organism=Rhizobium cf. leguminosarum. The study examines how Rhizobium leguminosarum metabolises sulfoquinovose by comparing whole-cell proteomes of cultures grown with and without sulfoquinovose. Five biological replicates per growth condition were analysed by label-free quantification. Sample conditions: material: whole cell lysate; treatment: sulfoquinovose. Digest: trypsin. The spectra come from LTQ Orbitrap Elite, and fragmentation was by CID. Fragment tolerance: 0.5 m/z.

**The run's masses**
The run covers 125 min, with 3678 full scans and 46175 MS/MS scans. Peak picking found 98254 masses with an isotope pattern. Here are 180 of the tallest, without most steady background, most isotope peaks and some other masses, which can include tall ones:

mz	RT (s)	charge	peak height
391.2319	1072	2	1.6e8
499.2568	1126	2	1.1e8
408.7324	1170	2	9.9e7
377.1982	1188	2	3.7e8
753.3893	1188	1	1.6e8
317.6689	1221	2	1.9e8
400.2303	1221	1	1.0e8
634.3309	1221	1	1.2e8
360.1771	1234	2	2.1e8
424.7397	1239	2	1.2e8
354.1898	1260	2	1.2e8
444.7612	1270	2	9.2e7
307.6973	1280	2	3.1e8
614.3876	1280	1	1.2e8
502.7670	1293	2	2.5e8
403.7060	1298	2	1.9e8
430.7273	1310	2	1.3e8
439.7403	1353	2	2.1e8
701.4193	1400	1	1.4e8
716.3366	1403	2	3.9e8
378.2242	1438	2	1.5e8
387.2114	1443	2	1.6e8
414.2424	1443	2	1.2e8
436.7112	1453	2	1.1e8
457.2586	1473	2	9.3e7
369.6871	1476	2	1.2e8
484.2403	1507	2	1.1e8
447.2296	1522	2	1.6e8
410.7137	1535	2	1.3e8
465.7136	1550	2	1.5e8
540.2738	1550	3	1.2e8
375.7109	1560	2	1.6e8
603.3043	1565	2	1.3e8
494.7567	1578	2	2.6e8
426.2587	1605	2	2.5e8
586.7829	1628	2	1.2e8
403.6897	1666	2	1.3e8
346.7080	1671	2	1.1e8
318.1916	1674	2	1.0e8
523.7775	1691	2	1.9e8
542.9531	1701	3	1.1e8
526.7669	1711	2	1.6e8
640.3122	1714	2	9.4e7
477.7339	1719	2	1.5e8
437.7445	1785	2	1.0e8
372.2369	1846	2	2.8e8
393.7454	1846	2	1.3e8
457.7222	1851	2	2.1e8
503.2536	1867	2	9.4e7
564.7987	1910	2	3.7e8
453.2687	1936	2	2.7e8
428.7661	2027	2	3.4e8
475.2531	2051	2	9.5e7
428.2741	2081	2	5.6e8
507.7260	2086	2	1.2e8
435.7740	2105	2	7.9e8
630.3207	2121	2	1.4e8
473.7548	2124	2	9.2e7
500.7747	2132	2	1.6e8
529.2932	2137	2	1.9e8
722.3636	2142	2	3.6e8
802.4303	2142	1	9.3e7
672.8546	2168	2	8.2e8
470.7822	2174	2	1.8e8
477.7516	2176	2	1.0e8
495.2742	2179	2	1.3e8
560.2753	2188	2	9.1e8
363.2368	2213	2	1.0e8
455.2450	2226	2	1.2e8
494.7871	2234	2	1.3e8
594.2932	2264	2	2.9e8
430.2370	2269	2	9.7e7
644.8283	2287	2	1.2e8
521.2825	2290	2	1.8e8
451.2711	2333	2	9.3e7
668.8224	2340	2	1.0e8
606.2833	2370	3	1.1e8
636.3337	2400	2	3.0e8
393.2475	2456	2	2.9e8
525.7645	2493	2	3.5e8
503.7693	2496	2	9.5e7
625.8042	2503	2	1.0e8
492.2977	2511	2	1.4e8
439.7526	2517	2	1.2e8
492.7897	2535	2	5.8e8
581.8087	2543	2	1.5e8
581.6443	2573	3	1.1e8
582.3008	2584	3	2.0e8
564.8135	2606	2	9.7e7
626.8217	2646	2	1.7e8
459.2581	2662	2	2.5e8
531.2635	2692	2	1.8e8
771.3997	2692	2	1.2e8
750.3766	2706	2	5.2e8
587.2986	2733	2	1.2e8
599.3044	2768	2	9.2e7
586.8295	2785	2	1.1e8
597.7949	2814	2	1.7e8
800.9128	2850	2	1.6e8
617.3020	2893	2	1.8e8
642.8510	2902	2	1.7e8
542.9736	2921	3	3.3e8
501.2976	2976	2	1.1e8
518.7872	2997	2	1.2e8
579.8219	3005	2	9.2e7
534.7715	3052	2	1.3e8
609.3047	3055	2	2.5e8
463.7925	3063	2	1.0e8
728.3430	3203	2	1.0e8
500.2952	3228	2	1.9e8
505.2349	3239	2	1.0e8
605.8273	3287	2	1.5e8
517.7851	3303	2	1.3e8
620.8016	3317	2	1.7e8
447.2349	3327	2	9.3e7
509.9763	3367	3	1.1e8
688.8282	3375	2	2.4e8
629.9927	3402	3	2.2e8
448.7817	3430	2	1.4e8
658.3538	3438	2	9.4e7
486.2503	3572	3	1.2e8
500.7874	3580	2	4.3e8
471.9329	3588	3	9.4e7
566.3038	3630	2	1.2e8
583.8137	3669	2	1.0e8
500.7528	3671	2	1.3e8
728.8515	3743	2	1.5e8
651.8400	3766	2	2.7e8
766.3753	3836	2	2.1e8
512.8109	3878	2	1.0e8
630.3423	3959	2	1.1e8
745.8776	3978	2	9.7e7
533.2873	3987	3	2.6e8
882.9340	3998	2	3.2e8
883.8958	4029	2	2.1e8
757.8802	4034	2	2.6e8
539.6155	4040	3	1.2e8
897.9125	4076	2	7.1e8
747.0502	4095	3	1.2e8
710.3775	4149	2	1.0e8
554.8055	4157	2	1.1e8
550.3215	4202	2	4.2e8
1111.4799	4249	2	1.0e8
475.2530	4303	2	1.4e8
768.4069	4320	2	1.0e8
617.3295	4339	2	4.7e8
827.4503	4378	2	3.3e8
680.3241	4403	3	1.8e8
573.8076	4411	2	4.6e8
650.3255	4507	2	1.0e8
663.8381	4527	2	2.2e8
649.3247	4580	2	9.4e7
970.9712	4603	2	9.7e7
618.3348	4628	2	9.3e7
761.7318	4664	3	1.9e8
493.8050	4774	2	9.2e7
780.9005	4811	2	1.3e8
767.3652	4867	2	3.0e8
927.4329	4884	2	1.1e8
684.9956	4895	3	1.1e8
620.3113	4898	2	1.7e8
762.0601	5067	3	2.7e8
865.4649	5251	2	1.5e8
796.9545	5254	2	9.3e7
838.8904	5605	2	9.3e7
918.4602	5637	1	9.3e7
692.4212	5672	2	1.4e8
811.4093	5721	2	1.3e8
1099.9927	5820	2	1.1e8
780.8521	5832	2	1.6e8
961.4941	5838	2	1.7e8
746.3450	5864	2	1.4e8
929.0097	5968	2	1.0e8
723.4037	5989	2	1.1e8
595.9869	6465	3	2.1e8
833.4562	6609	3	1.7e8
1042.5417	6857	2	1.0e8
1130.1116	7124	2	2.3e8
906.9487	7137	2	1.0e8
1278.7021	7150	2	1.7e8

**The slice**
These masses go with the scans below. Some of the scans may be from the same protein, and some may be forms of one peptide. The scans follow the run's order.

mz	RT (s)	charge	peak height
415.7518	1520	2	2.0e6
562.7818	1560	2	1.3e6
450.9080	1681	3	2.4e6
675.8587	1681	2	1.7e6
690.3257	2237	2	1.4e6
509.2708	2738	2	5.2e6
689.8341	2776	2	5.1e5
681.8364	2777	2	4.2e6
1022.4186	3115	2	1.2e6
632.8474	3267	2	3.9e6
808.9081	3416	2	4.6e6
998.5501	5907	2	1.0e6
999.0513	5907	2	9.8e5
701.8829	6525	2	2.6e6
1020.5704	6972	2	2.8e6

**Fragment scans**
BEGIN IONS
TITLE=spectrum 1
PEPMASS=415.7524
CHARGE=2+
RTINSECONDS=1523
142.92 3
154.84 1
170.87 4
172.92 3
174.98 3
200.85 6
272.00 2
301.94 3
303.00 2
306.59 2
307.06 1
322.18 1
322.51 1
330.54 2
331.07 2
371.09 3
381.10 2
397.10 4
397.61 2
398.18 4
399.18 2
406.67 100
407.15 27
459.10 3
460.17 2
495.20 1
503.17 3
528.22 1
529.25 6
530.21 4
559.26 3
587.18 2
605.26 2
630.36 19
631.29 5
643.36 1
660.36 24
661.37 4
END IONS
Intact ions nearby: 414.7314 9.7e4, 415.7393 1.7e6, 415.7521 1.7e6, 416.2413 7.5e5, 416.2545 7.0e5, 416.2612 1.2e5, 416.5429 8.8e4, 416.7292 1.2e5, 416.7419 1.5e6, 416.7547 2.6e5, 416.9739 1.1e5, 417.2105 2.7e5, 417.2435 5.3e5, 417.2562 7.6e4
Ion assignments: none made
Interpretation: no reliable match

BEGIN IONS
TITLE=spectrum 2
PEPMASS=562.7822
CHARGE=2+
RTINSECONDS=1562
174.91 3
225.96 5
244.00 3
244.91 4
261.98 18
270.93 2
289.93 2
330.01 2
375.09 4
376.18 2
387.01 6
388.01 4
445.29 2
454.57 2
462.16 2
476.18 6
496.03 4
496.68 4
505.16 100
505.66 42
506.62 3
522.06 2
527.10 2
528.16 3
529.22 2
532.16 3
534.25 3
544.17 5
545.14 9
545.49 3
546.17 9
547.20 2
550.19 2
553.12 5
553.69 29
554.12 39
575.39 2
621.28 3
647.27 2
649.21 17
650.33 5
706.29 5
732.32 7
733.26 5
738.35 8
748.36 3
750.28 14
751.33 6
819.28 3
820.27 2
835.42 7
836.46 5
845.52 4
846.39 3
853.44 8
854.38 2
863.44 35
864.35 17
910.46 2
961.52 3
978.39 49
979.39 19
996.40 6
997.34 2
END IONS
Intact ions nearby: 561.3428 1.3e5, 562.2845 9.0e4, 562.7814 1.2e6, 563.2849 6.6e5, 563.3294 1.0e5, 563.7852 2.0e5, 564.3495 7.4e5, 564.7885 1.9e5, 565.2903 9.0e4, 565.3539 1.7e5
Ion assignments: 261.98 y2 +DK; 375.09 y3 +I; 476.18 y4 +T; 575.39 y5 +V; 738.35 y6 +Y; 853.44 y7 +D; 505.16 y8^2 +R; 387.01 b3 +DRD; 550.19 b4 +Y; 649.21 b5 +V; 750.28 b6 +T; 863.44 b7 +I; 978.39 b8 +D; 532.16 b4-18; 732.32 b6-18; 621.28 a5; 554.12 precursor-18^2; 650.33 b5 13C; 751.33 b6 13C; 854.38 y7 13C; 864.35 b7 13C; 979.39 b8 13C
Interpretation: DRDYVTIDK
Reliability: confident
Source protein: DNA topoisomerase 1 (topA, A0A7Y2R2Q6, Rhizobium laguerreae)

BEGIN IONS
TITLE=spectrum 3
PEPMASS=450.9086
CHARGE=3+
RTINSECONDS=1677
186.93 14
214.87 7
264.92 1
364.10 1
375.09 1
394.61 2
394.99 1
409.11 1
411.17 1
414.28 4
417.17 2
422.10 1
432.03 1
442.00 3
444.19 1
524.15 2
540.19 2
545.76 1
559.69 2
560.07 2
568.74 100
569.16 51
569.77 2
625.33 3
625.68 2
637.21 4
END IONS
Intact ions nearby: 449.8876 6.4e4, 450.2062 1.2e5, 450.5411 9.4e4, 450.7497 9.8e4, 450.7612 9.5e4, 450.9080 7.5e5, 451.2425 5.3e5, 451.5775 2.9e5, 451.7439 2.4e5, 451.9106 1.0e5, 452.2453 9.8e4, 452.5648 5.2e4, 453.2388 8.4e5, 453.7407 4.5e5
Ion assignments: 414.28 y9^2; 568.74 y12^2 +GDH; 625.33 y13^2 +L; 214.87 b2 +TL; 559.69 y12-18^2; 186.93 a2
Interpretation: TLGDHPGGGAITVR
Reliability: confident
Source protein: DNA topoisomerase 1 (topA, A0A7Y2R2Q6, Rhizobium laguerreae)

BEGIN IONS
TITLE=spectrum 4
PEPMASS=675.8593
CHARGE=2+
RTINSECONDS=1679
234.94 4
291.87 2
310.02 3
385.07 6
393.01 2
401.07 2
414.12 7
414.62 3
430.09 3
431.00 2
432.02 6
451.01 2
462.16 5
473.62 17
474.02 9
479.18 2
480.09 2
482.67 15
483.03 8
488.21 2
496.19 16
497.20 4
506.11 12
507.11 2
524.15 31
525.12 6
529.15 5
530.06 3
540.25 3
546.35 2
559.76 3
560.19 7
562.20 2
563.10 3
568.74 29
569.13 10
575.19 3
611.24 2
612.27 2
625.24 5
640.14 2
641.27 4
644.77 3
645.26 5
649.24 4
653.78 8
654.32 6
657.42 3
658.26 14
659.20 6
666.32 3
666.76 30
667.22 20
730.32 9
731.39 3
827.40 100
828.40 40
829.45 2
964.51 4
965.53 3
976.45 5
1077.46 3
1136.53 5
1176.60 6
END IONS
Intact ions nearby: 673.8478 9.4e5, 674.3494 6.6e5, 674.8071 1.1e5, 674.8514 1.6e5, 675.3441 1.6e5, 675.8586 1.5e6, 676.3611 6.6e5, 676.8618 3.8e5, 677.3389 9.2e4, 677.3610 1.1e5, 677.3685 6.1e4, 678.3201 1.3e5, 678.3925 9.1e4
Ion assignments: 488.21 y4; 730.32 y8; 827.40 y9 +P; 964.51 y10 +H; 482.67 y10^2; 540.25 y11^2 +D; 1136.53 y12 +G; 568.74 y12^2; 625.24 y13^2 +L; 524.15 b5; 976.45 b11; 1077.46 b12 +T; 1176.60 b13 +V; 473.62 y10-18^2; 506.11 b5-18; 496.19 a5; 666.76 precursor-18^2; 507.11 b5-18 13C; 525.12 b5 13C; 731.39 y8 13C; 828.40 y9 13C; 965.53 y10 13C
Interpretation: TLGDHPGGGAITVR
Reliability: confident
Source protein: DNA topoisomerase 1 (topA, A0A7Y2R2Q6, Rhizobium laguerreae)

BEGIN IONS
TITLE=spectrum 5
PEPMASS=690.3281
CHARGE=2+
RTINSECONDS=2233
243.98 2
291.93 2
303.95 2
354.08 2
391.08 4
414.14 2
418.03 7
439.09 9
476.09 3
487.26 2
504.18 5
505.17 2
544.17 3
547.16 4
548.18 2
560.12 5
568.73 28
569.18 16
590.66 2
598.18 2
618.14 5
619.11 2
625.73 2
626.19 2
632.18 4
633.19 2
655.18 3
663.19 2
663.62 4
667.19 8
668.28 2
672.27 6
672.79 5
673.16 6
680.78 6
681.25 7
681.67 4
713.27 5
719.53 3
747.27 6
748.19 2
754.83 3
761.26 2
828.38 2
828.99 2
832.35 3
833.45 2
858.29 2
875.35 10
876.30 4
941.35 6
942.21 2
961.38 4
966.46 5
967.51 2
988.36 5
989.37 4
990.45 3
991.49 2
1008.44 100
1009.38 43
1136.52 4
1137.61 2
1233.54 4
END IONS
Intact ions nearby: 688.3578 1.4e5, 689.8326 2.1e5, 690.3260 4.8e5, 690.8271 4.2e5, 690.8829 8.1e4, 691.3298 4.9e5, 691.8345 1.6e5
Ion assignments: 439.09 y3 +YEK; 667.19 y5 +ID; 1008.44 y8 +PED; 1136.52 y9 +K; 568.73 y9^2; 598.18 b5; 713.27 b6 +D; 941.35 b8 +ID; 1233.54 b10 +YE; 354.08 b3-18; 668.28 y5 13C; 942.21 b8 13C; 1009.38 y8 13C; 1137.61 y9 13C
Interpretation: GWKPEDIDYEK
Reliability: leaning
Source protein: DNA topoisomerase 1 (topA, A0A7Y2R2Q6, Rhizobium laguerreae), if the peptide is right

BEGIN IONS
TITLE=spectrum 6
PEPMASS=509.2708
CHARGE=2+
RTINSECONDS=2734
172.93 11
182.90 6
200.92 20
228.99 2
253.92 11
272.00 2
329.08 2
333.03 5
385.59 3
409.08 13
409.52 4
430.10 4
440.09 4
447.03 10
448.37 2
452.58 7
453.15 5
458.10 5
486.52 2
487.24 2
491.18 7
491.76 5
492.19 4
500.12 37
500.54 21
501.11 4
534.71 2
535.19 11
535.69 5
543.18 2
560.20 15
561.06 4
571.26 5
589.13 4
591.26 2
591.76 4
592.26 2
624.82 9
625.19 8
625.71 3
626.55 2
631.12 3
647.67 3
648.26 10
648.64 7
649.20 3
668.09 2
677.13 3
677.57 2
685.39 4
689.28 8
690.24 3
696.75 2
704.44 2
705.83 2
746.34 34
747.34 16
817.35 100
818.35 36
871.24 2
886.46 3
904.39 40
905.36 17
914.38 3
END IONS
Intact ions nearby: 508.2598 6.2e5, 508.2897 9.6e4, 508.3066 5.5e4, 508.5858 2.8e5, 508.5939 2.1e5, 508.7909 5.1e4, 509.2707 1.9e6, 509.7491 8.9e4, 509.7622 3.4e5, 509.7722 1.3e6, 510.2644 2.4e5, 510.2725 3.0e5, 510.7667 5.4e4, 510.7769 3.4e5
Ion assignments: 333.03 y2 +WK; 447.03 y3 +N; 560.20 y4 +L; 689.28 y5 +E; 746.34 y6 +G; 817.35 y7 +A; 409.08 y7^2; 904.39 y8 +S; 200.92 b2 +IS; 272.00 b3 +A; 329.08 b4 +G; 458.10 b5 +E; 571.26 b6 +L; 685.39 b7 +N; 886.46 y8-18; 440.09 b5-18; 172.93 a2; 500.12 precursor-18^2; 561.06 y4 13C; 690.24 y5 13C; 747.34 y6 13C; 818.35 y7 13C; 905.36 y8 13C
Interpretation: ISAGELNWK
Reliability: confident
Source protein: DNA topoisomerase 1 (topA, A0A7Y2R2Q6, Rhizobium laguerreae)

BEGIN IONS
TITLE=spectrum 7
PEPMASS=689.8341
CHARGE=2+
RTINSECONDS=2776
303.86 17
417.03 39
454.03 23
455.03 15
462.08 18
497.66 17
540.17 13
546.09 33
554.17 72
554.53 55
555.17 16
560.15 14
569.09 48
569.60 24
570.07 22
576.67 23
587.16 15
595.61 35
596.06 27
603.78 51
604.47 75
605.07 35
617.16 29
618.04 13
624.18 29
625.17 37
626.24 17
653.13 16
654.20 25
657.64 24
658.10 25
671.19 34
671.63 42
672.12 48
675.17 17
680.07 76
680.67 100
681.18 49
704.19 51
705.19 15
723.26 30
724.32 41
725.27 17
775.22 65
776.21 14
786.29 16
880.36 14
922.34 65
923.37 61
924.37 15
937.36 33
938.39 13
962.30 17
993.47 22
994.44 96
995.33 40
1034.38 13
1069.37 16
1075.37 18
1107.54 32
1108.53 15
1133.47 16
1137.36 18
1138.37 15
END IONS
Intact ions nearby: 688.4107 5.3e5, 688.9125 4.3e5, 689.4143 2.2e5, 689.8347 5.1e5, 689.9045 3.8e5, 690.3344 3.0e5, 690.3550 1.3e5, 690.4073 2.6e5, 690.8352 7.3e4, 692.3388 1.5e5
Ion assignments: 303.86 y2 +ER; 417.03 y3 +I; 546.09 y4 +E; 617.16 y5 +A; 704.19 y6 +S; 775.22 y7 +A; 922.34 y8 +M[Oxidation]; 1137.36 y10 +SQ; 569.09 y10^2; 675.17 b7; 962.30 b10 +SAE; 1075.37 b11 +I; 587.16 b6-17; 658.10 b7-17; 680.67 precursor-18^2; 618.04 y5 13C; 705.19 y6 13C; 776.21 y7 13C; 1138.37 y10 13C
Interpretation: GIASQM[Oxidation]ASAEIER
Reliability: confident
Source protein: DNA topoisomerase 1 (topA, A0A7Y2R2Q6, Rhizobium laguerreae)

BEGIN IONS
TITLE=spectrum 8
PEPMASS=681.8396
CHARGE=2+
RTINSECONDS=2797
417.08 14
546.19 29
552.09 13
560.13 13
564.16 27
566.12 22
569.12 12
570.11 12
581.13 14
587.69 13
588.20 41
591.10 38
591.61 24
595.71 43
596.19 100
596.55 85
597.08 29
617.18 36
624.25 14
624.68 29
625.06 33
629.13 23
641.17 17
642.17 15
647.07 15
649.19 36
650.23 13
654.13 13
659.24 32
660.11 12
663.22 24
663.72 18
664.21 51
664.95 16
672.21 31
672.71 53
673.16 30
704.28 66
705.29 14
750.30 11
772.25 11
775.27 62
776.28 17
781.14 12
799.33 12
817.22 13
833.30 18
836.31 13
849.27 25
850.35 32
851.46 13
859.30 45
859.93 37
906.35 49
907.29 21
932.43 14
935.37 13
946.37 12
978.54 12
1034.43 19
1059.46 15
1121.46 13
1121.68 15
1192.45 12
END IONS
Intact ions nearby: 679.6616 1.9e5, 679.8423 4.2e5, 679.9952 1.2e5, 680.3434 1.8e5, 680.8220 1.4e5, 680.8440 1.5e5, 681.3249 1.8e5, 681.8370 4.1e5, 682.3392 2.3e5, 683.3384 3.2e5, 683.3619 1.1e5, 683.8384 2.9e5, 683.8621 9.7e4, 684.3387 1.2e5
Relative to scan 7, the neutral mass is about 15.99 Da lighter. Shared peaks include scan 7's y3, y4, y5, y6 and y7. Moved by the same mass: that scan's b7 to 659.24, b10 to 946.37, b11 to 1059.46, y8 to 906.35, y10 to 1121.46.
Ion assignments: 417.08 y3 +IER; 546.19 y4 +E; 617.18 y5 +A; 704.28 y6 +S; 775.27 y7 +A; 906.35 y8 +M; 1034.43 y9 +Q; 1121.46 y10 +S; 1192.45 y11 +A; 588.20 b6; 659.24 b7 +A; 817.22 b9 +SA; 946.37 b10 +E; 1059.46 b11 +I; 570.11 b6-18; 641.17 b7-18; 799.33 b9-18; 672.71 precursor-18^2; 660.11 b7 13C; 705.29 y6 13C; 776.28 y7 13C; 907.29 y8 13C
Interpretation: GIASQMASAEIER
Reliability: confident
Source protein: DNA topoisomerase 1 (topA, A0A7Y2R2Q6, Rhizobium laguerreae)

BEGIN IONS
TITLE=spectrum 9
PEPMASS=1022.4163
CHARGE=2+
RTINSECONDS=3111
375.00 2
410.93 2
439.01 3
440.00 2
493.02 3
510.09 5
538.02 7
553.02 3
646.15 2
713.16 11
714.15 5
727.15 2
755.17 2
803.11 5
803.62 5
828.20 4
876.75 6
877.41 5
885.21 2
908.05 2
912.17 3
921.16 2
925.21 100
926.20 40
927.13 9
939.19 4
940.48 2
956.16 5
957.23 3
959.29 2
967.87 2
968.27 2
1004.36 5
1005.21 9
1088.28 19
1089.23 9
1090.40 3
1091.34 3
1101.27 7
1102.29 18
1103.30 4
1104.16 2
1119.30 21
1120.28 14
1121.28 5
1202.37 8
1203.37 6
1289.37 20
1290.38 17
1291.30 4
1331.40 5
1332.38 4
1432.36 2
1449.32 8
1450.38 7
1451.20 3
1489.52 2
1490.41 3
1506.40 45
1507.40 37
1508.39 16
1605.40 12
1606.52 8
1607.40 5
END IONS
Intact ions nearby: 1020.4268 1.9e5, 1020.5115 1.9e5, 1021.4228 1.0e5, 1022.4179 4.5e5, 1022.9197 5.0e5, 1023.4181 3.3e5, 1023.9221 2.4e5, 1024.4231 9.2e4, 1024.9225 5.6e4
Ion assignments: 553.02 y4; 713.16 y5 +C[Carbamidomethyl]; 828.20 y6 +D; 925.21 y7 +P; 1088.28 y8 +Y; 1202.37 y9 +N; 1289.37 y10 +S; 1449.32 y11 +C[Carbamidomethyl]; 1506.40 y12 +G; 876.75 y14^2 +FV; 912.17 y15^2 +A; 538.02 b5; 755.17 b7 +GC[Carbamidomethyl]; 956.16 b9 +SN; 1119.30 b10 +Y; 1331.40 b12 +PD; 1432.36 y11-17; 939.19 b9-17; 1101.27 b10-18; 1102.29 b10-17; 510.09 a5; 727.15 a7; 1605.40 b14 or y13; 714.15 y5 13C; 926.20 y7 13C; 957.23 b9 13C; 1089.23 y8 13C; 1103.30 b10-17 13C; 1120.28 b10 13C; 1203.37 y9 13C; 1290.38 y10 13C; 1332.38 b12 13C; 1450.38 y11 13C; 1507.40 y12 13C
Interpretation: YGAFVGC[Carbamidomethyl]SNYPDC[Carbamidomethyl]NYTR
Reliability: confident
Source protein: DNA topoisomerase 1 (topA, A0A7Y2R2Q6, Rhizobium laguerreae)

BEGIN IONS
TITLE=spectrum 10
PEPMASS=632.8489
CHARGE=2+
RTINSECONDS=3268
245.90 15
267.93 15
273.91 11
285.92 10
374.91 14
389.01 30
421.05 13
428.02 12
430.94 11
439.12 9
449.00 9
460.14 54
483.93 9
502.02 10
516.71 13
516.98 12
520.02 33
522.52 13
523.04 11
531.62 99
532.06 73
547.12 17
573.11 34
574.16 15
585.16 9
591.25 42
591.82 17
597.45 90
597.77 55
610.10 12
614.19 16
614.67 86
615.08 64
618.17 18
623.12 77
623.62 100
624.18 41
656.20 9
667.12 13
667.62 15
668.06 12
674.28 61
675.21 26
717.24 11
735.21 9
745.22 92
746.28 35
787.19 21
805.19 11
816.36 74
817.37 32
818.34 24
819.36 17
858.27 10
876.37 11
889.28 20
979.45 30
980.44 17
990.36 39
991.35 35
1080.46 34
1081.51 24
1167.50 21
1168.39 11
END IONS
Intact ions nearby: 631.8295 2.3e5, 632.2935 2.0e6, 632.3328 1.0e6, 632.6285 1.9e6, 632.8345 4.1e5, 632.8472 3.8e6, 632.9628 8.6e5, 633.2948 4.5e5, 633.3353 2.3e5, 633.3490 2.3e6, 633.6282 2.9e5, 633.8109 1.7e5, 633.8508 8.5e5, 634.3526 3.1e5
Ion assignments: 389.01 y3 +TLR; 460.14 y4 +A; 573.11 y5 +L; 674.28 y6 +T; 745.22 y7 +A; 816.36 y8 +A; 979.45 y9 +Y; 1080.46 y10 +T; 1167.50 y11 +S; 285.92 b3 +PST; 449.00 b4 +Y; 520.02 b5 +A; 591.25 b6 +A; 805.19 b8 +TL; 876.37 b9 +A; 656.20 y6-18; 267.93 b3-18; 430.94 b4-18; 502.02 b5-18; 787.19 b8-18; 858.27 b9-18; 421.05 a4; 623.62 precursor-18^2; 574.16 y5 13C; 675.21 y6 13C; 746.28 y7 13C; 817.37 y8 13C; 980.44 y9 13C; 1081.51 y10 13C; 1168.39 y11 13C
Interpretation: PSTYAATLATLR
Reliability: confident
Source protein: DNA topoisomerase 1 (topA, A0A7Y2R2Q6, Rhizobium laguerreae)

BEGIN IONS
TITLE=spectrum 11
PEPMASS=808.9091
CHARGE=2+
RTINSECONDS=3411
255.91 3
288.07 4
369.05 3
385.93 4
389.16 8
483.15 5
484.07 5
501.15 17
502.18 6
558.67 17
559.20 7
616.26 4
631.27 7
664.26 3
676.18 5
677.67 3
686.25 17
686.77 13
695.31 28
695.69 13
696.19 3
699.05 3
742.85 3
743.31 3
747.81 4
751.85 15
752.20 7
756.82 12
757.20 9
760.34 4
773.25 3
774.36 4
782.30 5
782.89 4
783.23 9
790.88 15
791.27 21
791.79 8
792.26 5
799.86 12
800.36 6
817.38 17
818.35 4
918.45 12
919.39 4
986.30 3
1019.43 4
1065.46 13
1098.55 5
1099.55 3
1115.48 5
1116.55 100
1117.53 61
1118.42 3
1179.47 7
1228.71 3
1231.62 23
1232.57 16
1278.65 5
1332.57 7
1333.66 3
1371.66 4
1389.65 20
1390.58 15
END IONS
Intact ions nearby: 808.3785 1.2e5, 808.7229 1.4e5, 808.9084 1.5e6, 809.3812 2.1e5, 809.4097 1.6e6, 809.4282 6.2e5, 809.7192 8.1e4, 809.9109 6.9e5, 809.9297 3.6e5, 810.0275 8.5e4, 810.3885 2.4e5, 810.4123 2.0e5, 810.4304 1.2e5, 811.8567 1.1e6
Ion assignments: 288.07 y2 +LR; 389.16 y3 +T; 631.27 y5 +EL; 760.34 y6 +E; 817.38 y7 +G; 918.45 y8 +T; 1019.43 y9 +T; 1116.55 y10 +P; 558.67 y10^2; 1231.62 y11 +D; 616.26 y11^2; 1332.57 y12 +T; 1389.65 y13 +G; 695.31 y13^2; 751.85 y14^2 +L; 501.15 b5; 986.30 b10; 1115.48 b11 +E; 743.31 y6-17; 1371.66 y13-18; 369.05 b4-17; 483.15 b5-18; 782.30 b8-18; 783.23 b8-17; 799.86 precursor-18^2; 818.35 y7 13C; 919.39 y8 13C; 1117.53 y10 13C; 1232.57 y11 13C; 1333.66 y12 13C; 1390.58 y13 13C
Interpretation: NLGTDPTTGEELTLR
Reliability: confident
Source protein: DNA topoisomerase 1 (topA, A0A7Y2R2Q6, Rhizobium laguerreae)

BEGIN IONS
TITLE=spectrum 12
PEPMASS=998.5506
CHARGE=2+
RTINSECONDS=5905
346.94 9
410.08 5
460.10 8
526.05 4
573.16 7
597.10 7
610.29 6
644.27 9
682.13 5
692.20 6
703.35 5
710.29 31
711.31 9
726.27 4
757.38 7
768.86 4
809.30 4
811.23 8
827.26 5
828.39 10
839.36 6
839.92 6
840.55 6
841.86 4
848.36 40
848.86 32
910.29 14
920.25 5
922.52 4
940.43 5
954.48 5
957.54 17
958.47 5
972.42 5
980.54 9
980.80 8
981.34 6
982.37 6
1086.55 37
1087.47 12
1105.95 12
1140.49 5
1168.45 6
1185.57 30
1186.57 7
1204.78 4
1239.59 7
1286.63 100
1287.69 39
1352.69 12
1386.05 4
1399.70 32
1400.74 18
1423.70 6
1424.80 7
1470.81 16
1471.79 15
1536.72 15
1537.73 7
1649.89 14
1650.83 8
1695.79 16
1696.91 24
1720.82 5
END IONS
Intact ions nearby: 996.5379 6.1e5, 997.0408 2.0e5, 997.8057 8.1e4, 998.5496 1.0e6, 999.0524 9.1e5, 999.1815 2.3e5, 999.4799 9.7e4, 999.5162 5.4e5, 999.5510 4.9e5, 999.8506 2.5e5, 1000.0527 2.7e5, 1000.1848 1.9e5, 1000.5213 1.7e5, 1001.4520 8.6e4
Ion assignments: 346.94 y3 +AEK; 460.10 y4 +I; 573.16 y5 +L; 644.27 y6 +A; 757.38 y7 +L; 828.39 y8 +A; 957.54 y9 +E; 1086.55 y10 +E; 1185.57 y11 +V; 1286.63 y12 +T; 1399.70 y13 +I; 1470.81 y14 +A; 1695.79 y16 +PQ; 848.36 y16^2; 526.05 b5; 597.10 b6 +A; 710.29 b7 +I; 811.23 b8 +T; 910.29 b9 +V; 1168.45 b11 +EE; 1239.59 b12 +A; 1352.69 b13 +L; 1423.70 b14 +A; 1536.72 b15 +L; 768.86 b15^2; 1649.89 b16 +I; 1720.82 b17 +A; 940.43 y9-17; 839.36 y16-18^2; 692.20 b7-18; 1140.49 a11; 711.31 b7 13C; 958.47 y9 13C; 1087.47 y10 13C; 1186.57 y11 13C; 1287.69 y12 13C; 1400.74 y13 13C; 1424.80 b14 13C; 1471.79 y14 13C; 1537.73 b15 13C; 1650.83 b16 13C
Interpretation: GKDPQAITVEEALALIAEK
Reliability: confident
Source protein: DNA topoisomerase 1 (topA, A0A7Y2R2Q6, Rhizobium laguerreae)

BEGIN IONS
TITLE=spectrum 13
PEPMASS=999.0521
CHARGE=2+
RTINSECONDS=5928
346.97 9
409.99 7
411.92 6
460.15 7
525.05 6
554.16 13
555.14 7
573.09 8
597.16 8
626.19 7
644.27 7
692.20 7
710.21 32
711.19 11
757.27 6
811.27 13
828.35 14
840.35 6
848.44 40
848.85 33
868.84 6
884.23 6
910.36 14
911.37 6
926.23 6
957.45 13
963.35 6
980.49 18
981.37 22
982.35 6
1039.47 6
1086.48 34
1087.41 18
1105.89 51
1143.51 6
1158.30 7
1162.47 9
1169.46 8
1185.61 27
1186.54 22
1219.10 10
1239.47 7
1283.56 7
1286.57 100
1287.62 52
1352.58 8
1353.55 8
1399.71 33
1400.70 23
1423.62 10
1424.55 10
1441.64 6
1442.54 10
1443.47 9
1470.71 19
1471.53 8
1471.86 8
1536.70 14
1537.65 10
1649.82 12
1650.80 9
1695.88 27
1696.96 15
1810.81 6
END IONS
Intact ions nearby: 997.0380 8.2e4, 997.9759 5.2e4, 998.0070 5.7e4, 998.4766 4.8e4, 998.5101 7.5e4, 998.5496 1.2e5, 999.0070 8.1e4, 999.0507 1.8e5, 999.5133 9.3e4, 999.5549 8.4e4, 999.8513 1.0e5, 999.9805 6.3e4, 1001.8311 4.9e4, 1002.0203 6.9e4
Ion assignments: 346.97 y3 +AEK; 460.15 y4 +I; 644.27 y6 +AL; 757.27 y7 +L; 828.35 y8 +A; 957.45 y9 +E; 1086.48 y10 +E; 1185.61 y11 +V; 1286.57 y12 +T; 1399.71 y13 +I; 1470.71 y14 +A; 1695.88 y16 +PQ; 848.44 y16^2; 1810.81 y17 +D; 597.16 b6; 710.21 b7 +I; 811.27 b8 +T; 910.36 b9 +V; 1039.47 b10 +E; 1239.47 b12 +EA; 1352.58 b13 +L; 1423.62 b14 +A; 1536.70 b15 +L; 1649.82 b16 +I; 626.19 y6-18; 692.20 b7-18; 711.19 b7 13C; 911.37 b9 13C; 1087.41 y10 13C; 1186.54 y11 13C; 1287.62 y12 13C; 1353.55 b13 13C; 1400.70 y13 13C; 1424.55 b14 13C; 1471.53 y14 13C; 1537.65 b15 13C; 1650.80 b16 13C; 1696.96 y16 13C
Interpretation: GKDPQAITVEEALALIAEK with an M+1 precursor
Reliability: confident
Source protein: DNA topoisomerase 1 (topA, A0A7Y2R2Q6, Rhizobium laguerreae)

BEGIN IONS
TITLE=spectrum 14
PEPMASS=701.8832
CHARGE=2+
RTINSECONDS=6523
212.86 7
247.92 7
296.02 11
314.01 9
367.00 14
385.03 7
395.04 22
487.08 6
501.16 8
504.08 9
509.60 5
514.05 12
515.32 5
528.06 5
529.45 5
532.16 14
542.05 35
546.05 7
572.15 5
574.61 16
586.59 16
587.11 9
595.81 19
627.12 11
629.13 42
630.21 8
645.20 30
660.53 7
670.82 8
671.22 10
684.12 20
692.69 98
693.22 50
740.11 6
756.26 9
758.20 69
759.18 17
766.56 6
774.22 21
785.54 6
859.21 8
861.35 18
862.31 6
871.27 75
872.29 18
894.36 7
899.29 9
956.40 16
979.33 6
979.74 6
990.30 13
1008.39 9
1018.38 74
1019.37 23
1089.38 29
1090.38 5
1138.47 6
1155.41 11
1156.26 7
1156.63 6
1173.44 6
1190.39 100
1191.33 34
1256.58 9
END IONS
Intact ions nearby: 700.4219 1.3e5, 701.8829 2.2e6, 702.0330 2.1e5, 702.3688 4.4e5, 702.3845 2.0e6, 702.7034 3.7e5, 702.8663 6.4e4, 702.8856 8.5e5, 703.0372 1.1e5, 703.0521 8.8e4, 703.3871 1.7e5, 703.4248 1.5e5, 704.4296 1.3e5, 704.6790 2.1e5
Ion assignments: 247.92 y2 +TK; 395.04 y3 +F; 542.05 y4 +F; 629.13 y5 +S; 758.20 y6 +E; 871.27 y7 +L; 1018.38 y8 +F; 509.60 y8^2; 1089.38 y9 +A; 1190.39 y10 +T; 595.81 y10^2; 212.86 b2 +LV; 314.01 b3 +T; 385.03 b4 +A; 532.16 b5 +F; 645.20 b6 +L; 774.22 b7 +E; 861.35 b8 +S; 1008.39 b9 +F; 1155.41 b10 +F; 1256.58 b11 +T; 740.11 y6-18; 1173.44 y10-17; 586.59 y10-18^2; 296.02 b3-18; 367.00 b4-18; 514.05 b5-18; 627.12 b6-18; 756.26 b7-18; 990.30 b9-18; 504.08 a5; 692.69 precursor-18^2; 630.21 y5 13C; 759.18 y6 13C; 862.31 b8 13C; 872.29 y7 13C; 1019.37 y8 13C; 1090.38 y9 13C; 1156.26 b10 13C; 1191.33 y10 13C
Interpretation: LVTAFLESFFTK
Reliability: confident
Source protein: DNA topoisomerase 1 (topA, A0A7Y2R2Q6, Rhizobium laguerreae)

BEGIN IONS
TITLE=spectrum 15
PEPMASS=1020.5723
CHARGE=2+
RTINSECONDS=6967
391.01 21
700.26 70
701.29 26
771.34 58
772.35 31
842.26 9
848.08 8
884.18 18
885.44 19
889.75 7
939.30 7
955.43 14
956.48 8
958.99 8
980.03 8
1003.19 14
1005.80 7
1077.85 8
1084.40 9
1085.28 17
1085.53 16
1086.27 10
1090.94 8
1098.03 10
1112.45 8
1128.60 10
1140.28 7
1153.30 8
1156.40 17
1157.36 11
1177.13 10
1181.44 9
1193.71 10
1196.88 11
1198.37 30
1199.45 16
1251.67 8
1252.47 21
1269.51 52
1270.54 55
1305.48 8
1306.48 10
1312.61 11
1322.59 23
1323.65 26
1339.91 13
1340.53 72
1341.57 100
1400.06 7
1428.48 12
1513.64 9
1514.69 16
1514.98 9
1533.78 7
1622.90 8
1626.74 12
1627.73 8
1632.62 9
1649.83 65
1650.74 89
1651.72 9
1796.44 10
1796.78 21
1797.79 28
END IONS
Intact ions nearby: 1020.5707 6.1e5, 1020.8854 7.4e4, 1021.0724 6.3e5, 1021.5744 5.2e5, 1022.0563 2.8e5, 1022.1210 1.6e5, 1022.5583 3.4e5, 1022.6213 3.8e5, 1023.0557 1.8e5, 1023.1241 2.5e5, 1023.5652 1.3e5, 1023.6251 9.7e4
Ion assignments: 391.01 y3 +FPK; 700.26 y6 +PLV; 771.34 y7 +A; 955.43 y9 +AL; 1084.40 y10 +E; 1198.37 y11 +N; 1513.64 y14 +DSL; 1626.74 y15 +L; 842.26 b8; 1085.28 b10 +NE; 1156.40 b11 +A; 1269.51 b12 +L; 1340.53 b13 +A; 1649.83 b16 +PLV; 1796.78 b17 +F; 1181.44 y11-17; 939.30 b9-17; 1252.47 b12-17; 1322.59 b13-18; 1533.78 b15-17; 701.29 y6 13C; 772.35 y7 13C; 956.48 y9 13C; 1157.36 b11 13C; 1199.45 y11 13C; 1627.73 y15 13C; 1797.79 b17 13C
Interpretation: VTNVLDSLNEALAPLVFPK
Reliability: confident
Source protein: DNA topoisomerase 1 (topA, A0A7Y2R2Q6, Rhizobium laguerreae)

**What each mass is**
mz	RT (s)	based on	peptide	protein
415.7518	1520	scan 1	unlabelled	-
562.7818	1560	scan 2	DRDYVTIDK	topA
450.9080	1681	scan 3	TLGDHPGGGAITVR	topA
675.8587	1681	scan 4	TLGDHPGGGAITVR	topA
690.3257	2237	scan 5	GWKPEDIDYEK (uncertain)	topA, if the peptide is right
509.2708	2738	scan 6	ISAGELNWK	topA
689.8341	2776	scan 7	GIASQM[Oxidation]ASAEIER	topA
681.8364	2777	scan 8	GIASQMASAEIER	topA
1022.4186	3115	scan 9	YGAFVGC[Carbamidomethyl]SNYPDC[Carbamidomethyl]NYTR	topA
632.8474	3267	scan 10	PSTYAATLATLR	topA
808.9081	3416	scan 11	NLGTDPTTGEELTLR	topA
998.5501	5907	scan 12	GKDPQAITVEEALALIAEK	topA
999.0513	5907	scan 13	GKDPQAITVEEALALIAEK with an M+1 precursor	topA
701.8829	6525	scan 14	LVTAFLESFFTK	topA
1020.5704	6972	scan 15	VTNVLDSLNEALAPLVFPK	topA

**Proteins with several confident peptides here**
- Scans 2, 3, 4, 6, 7, 8, 9, 10, 11, 12, 13, 14 and 15: 10 peptides of DNA topoisomerase 1 (topA, A0A7Y2R2Q6, Rhizobium laguerreae). These scans cover residues 384-396, 491-511, 522-533, 550-558, 580-598, 623-639, 659-673, 787-800 and 820-838 of its 884 residues. Scan 5 may belong here too.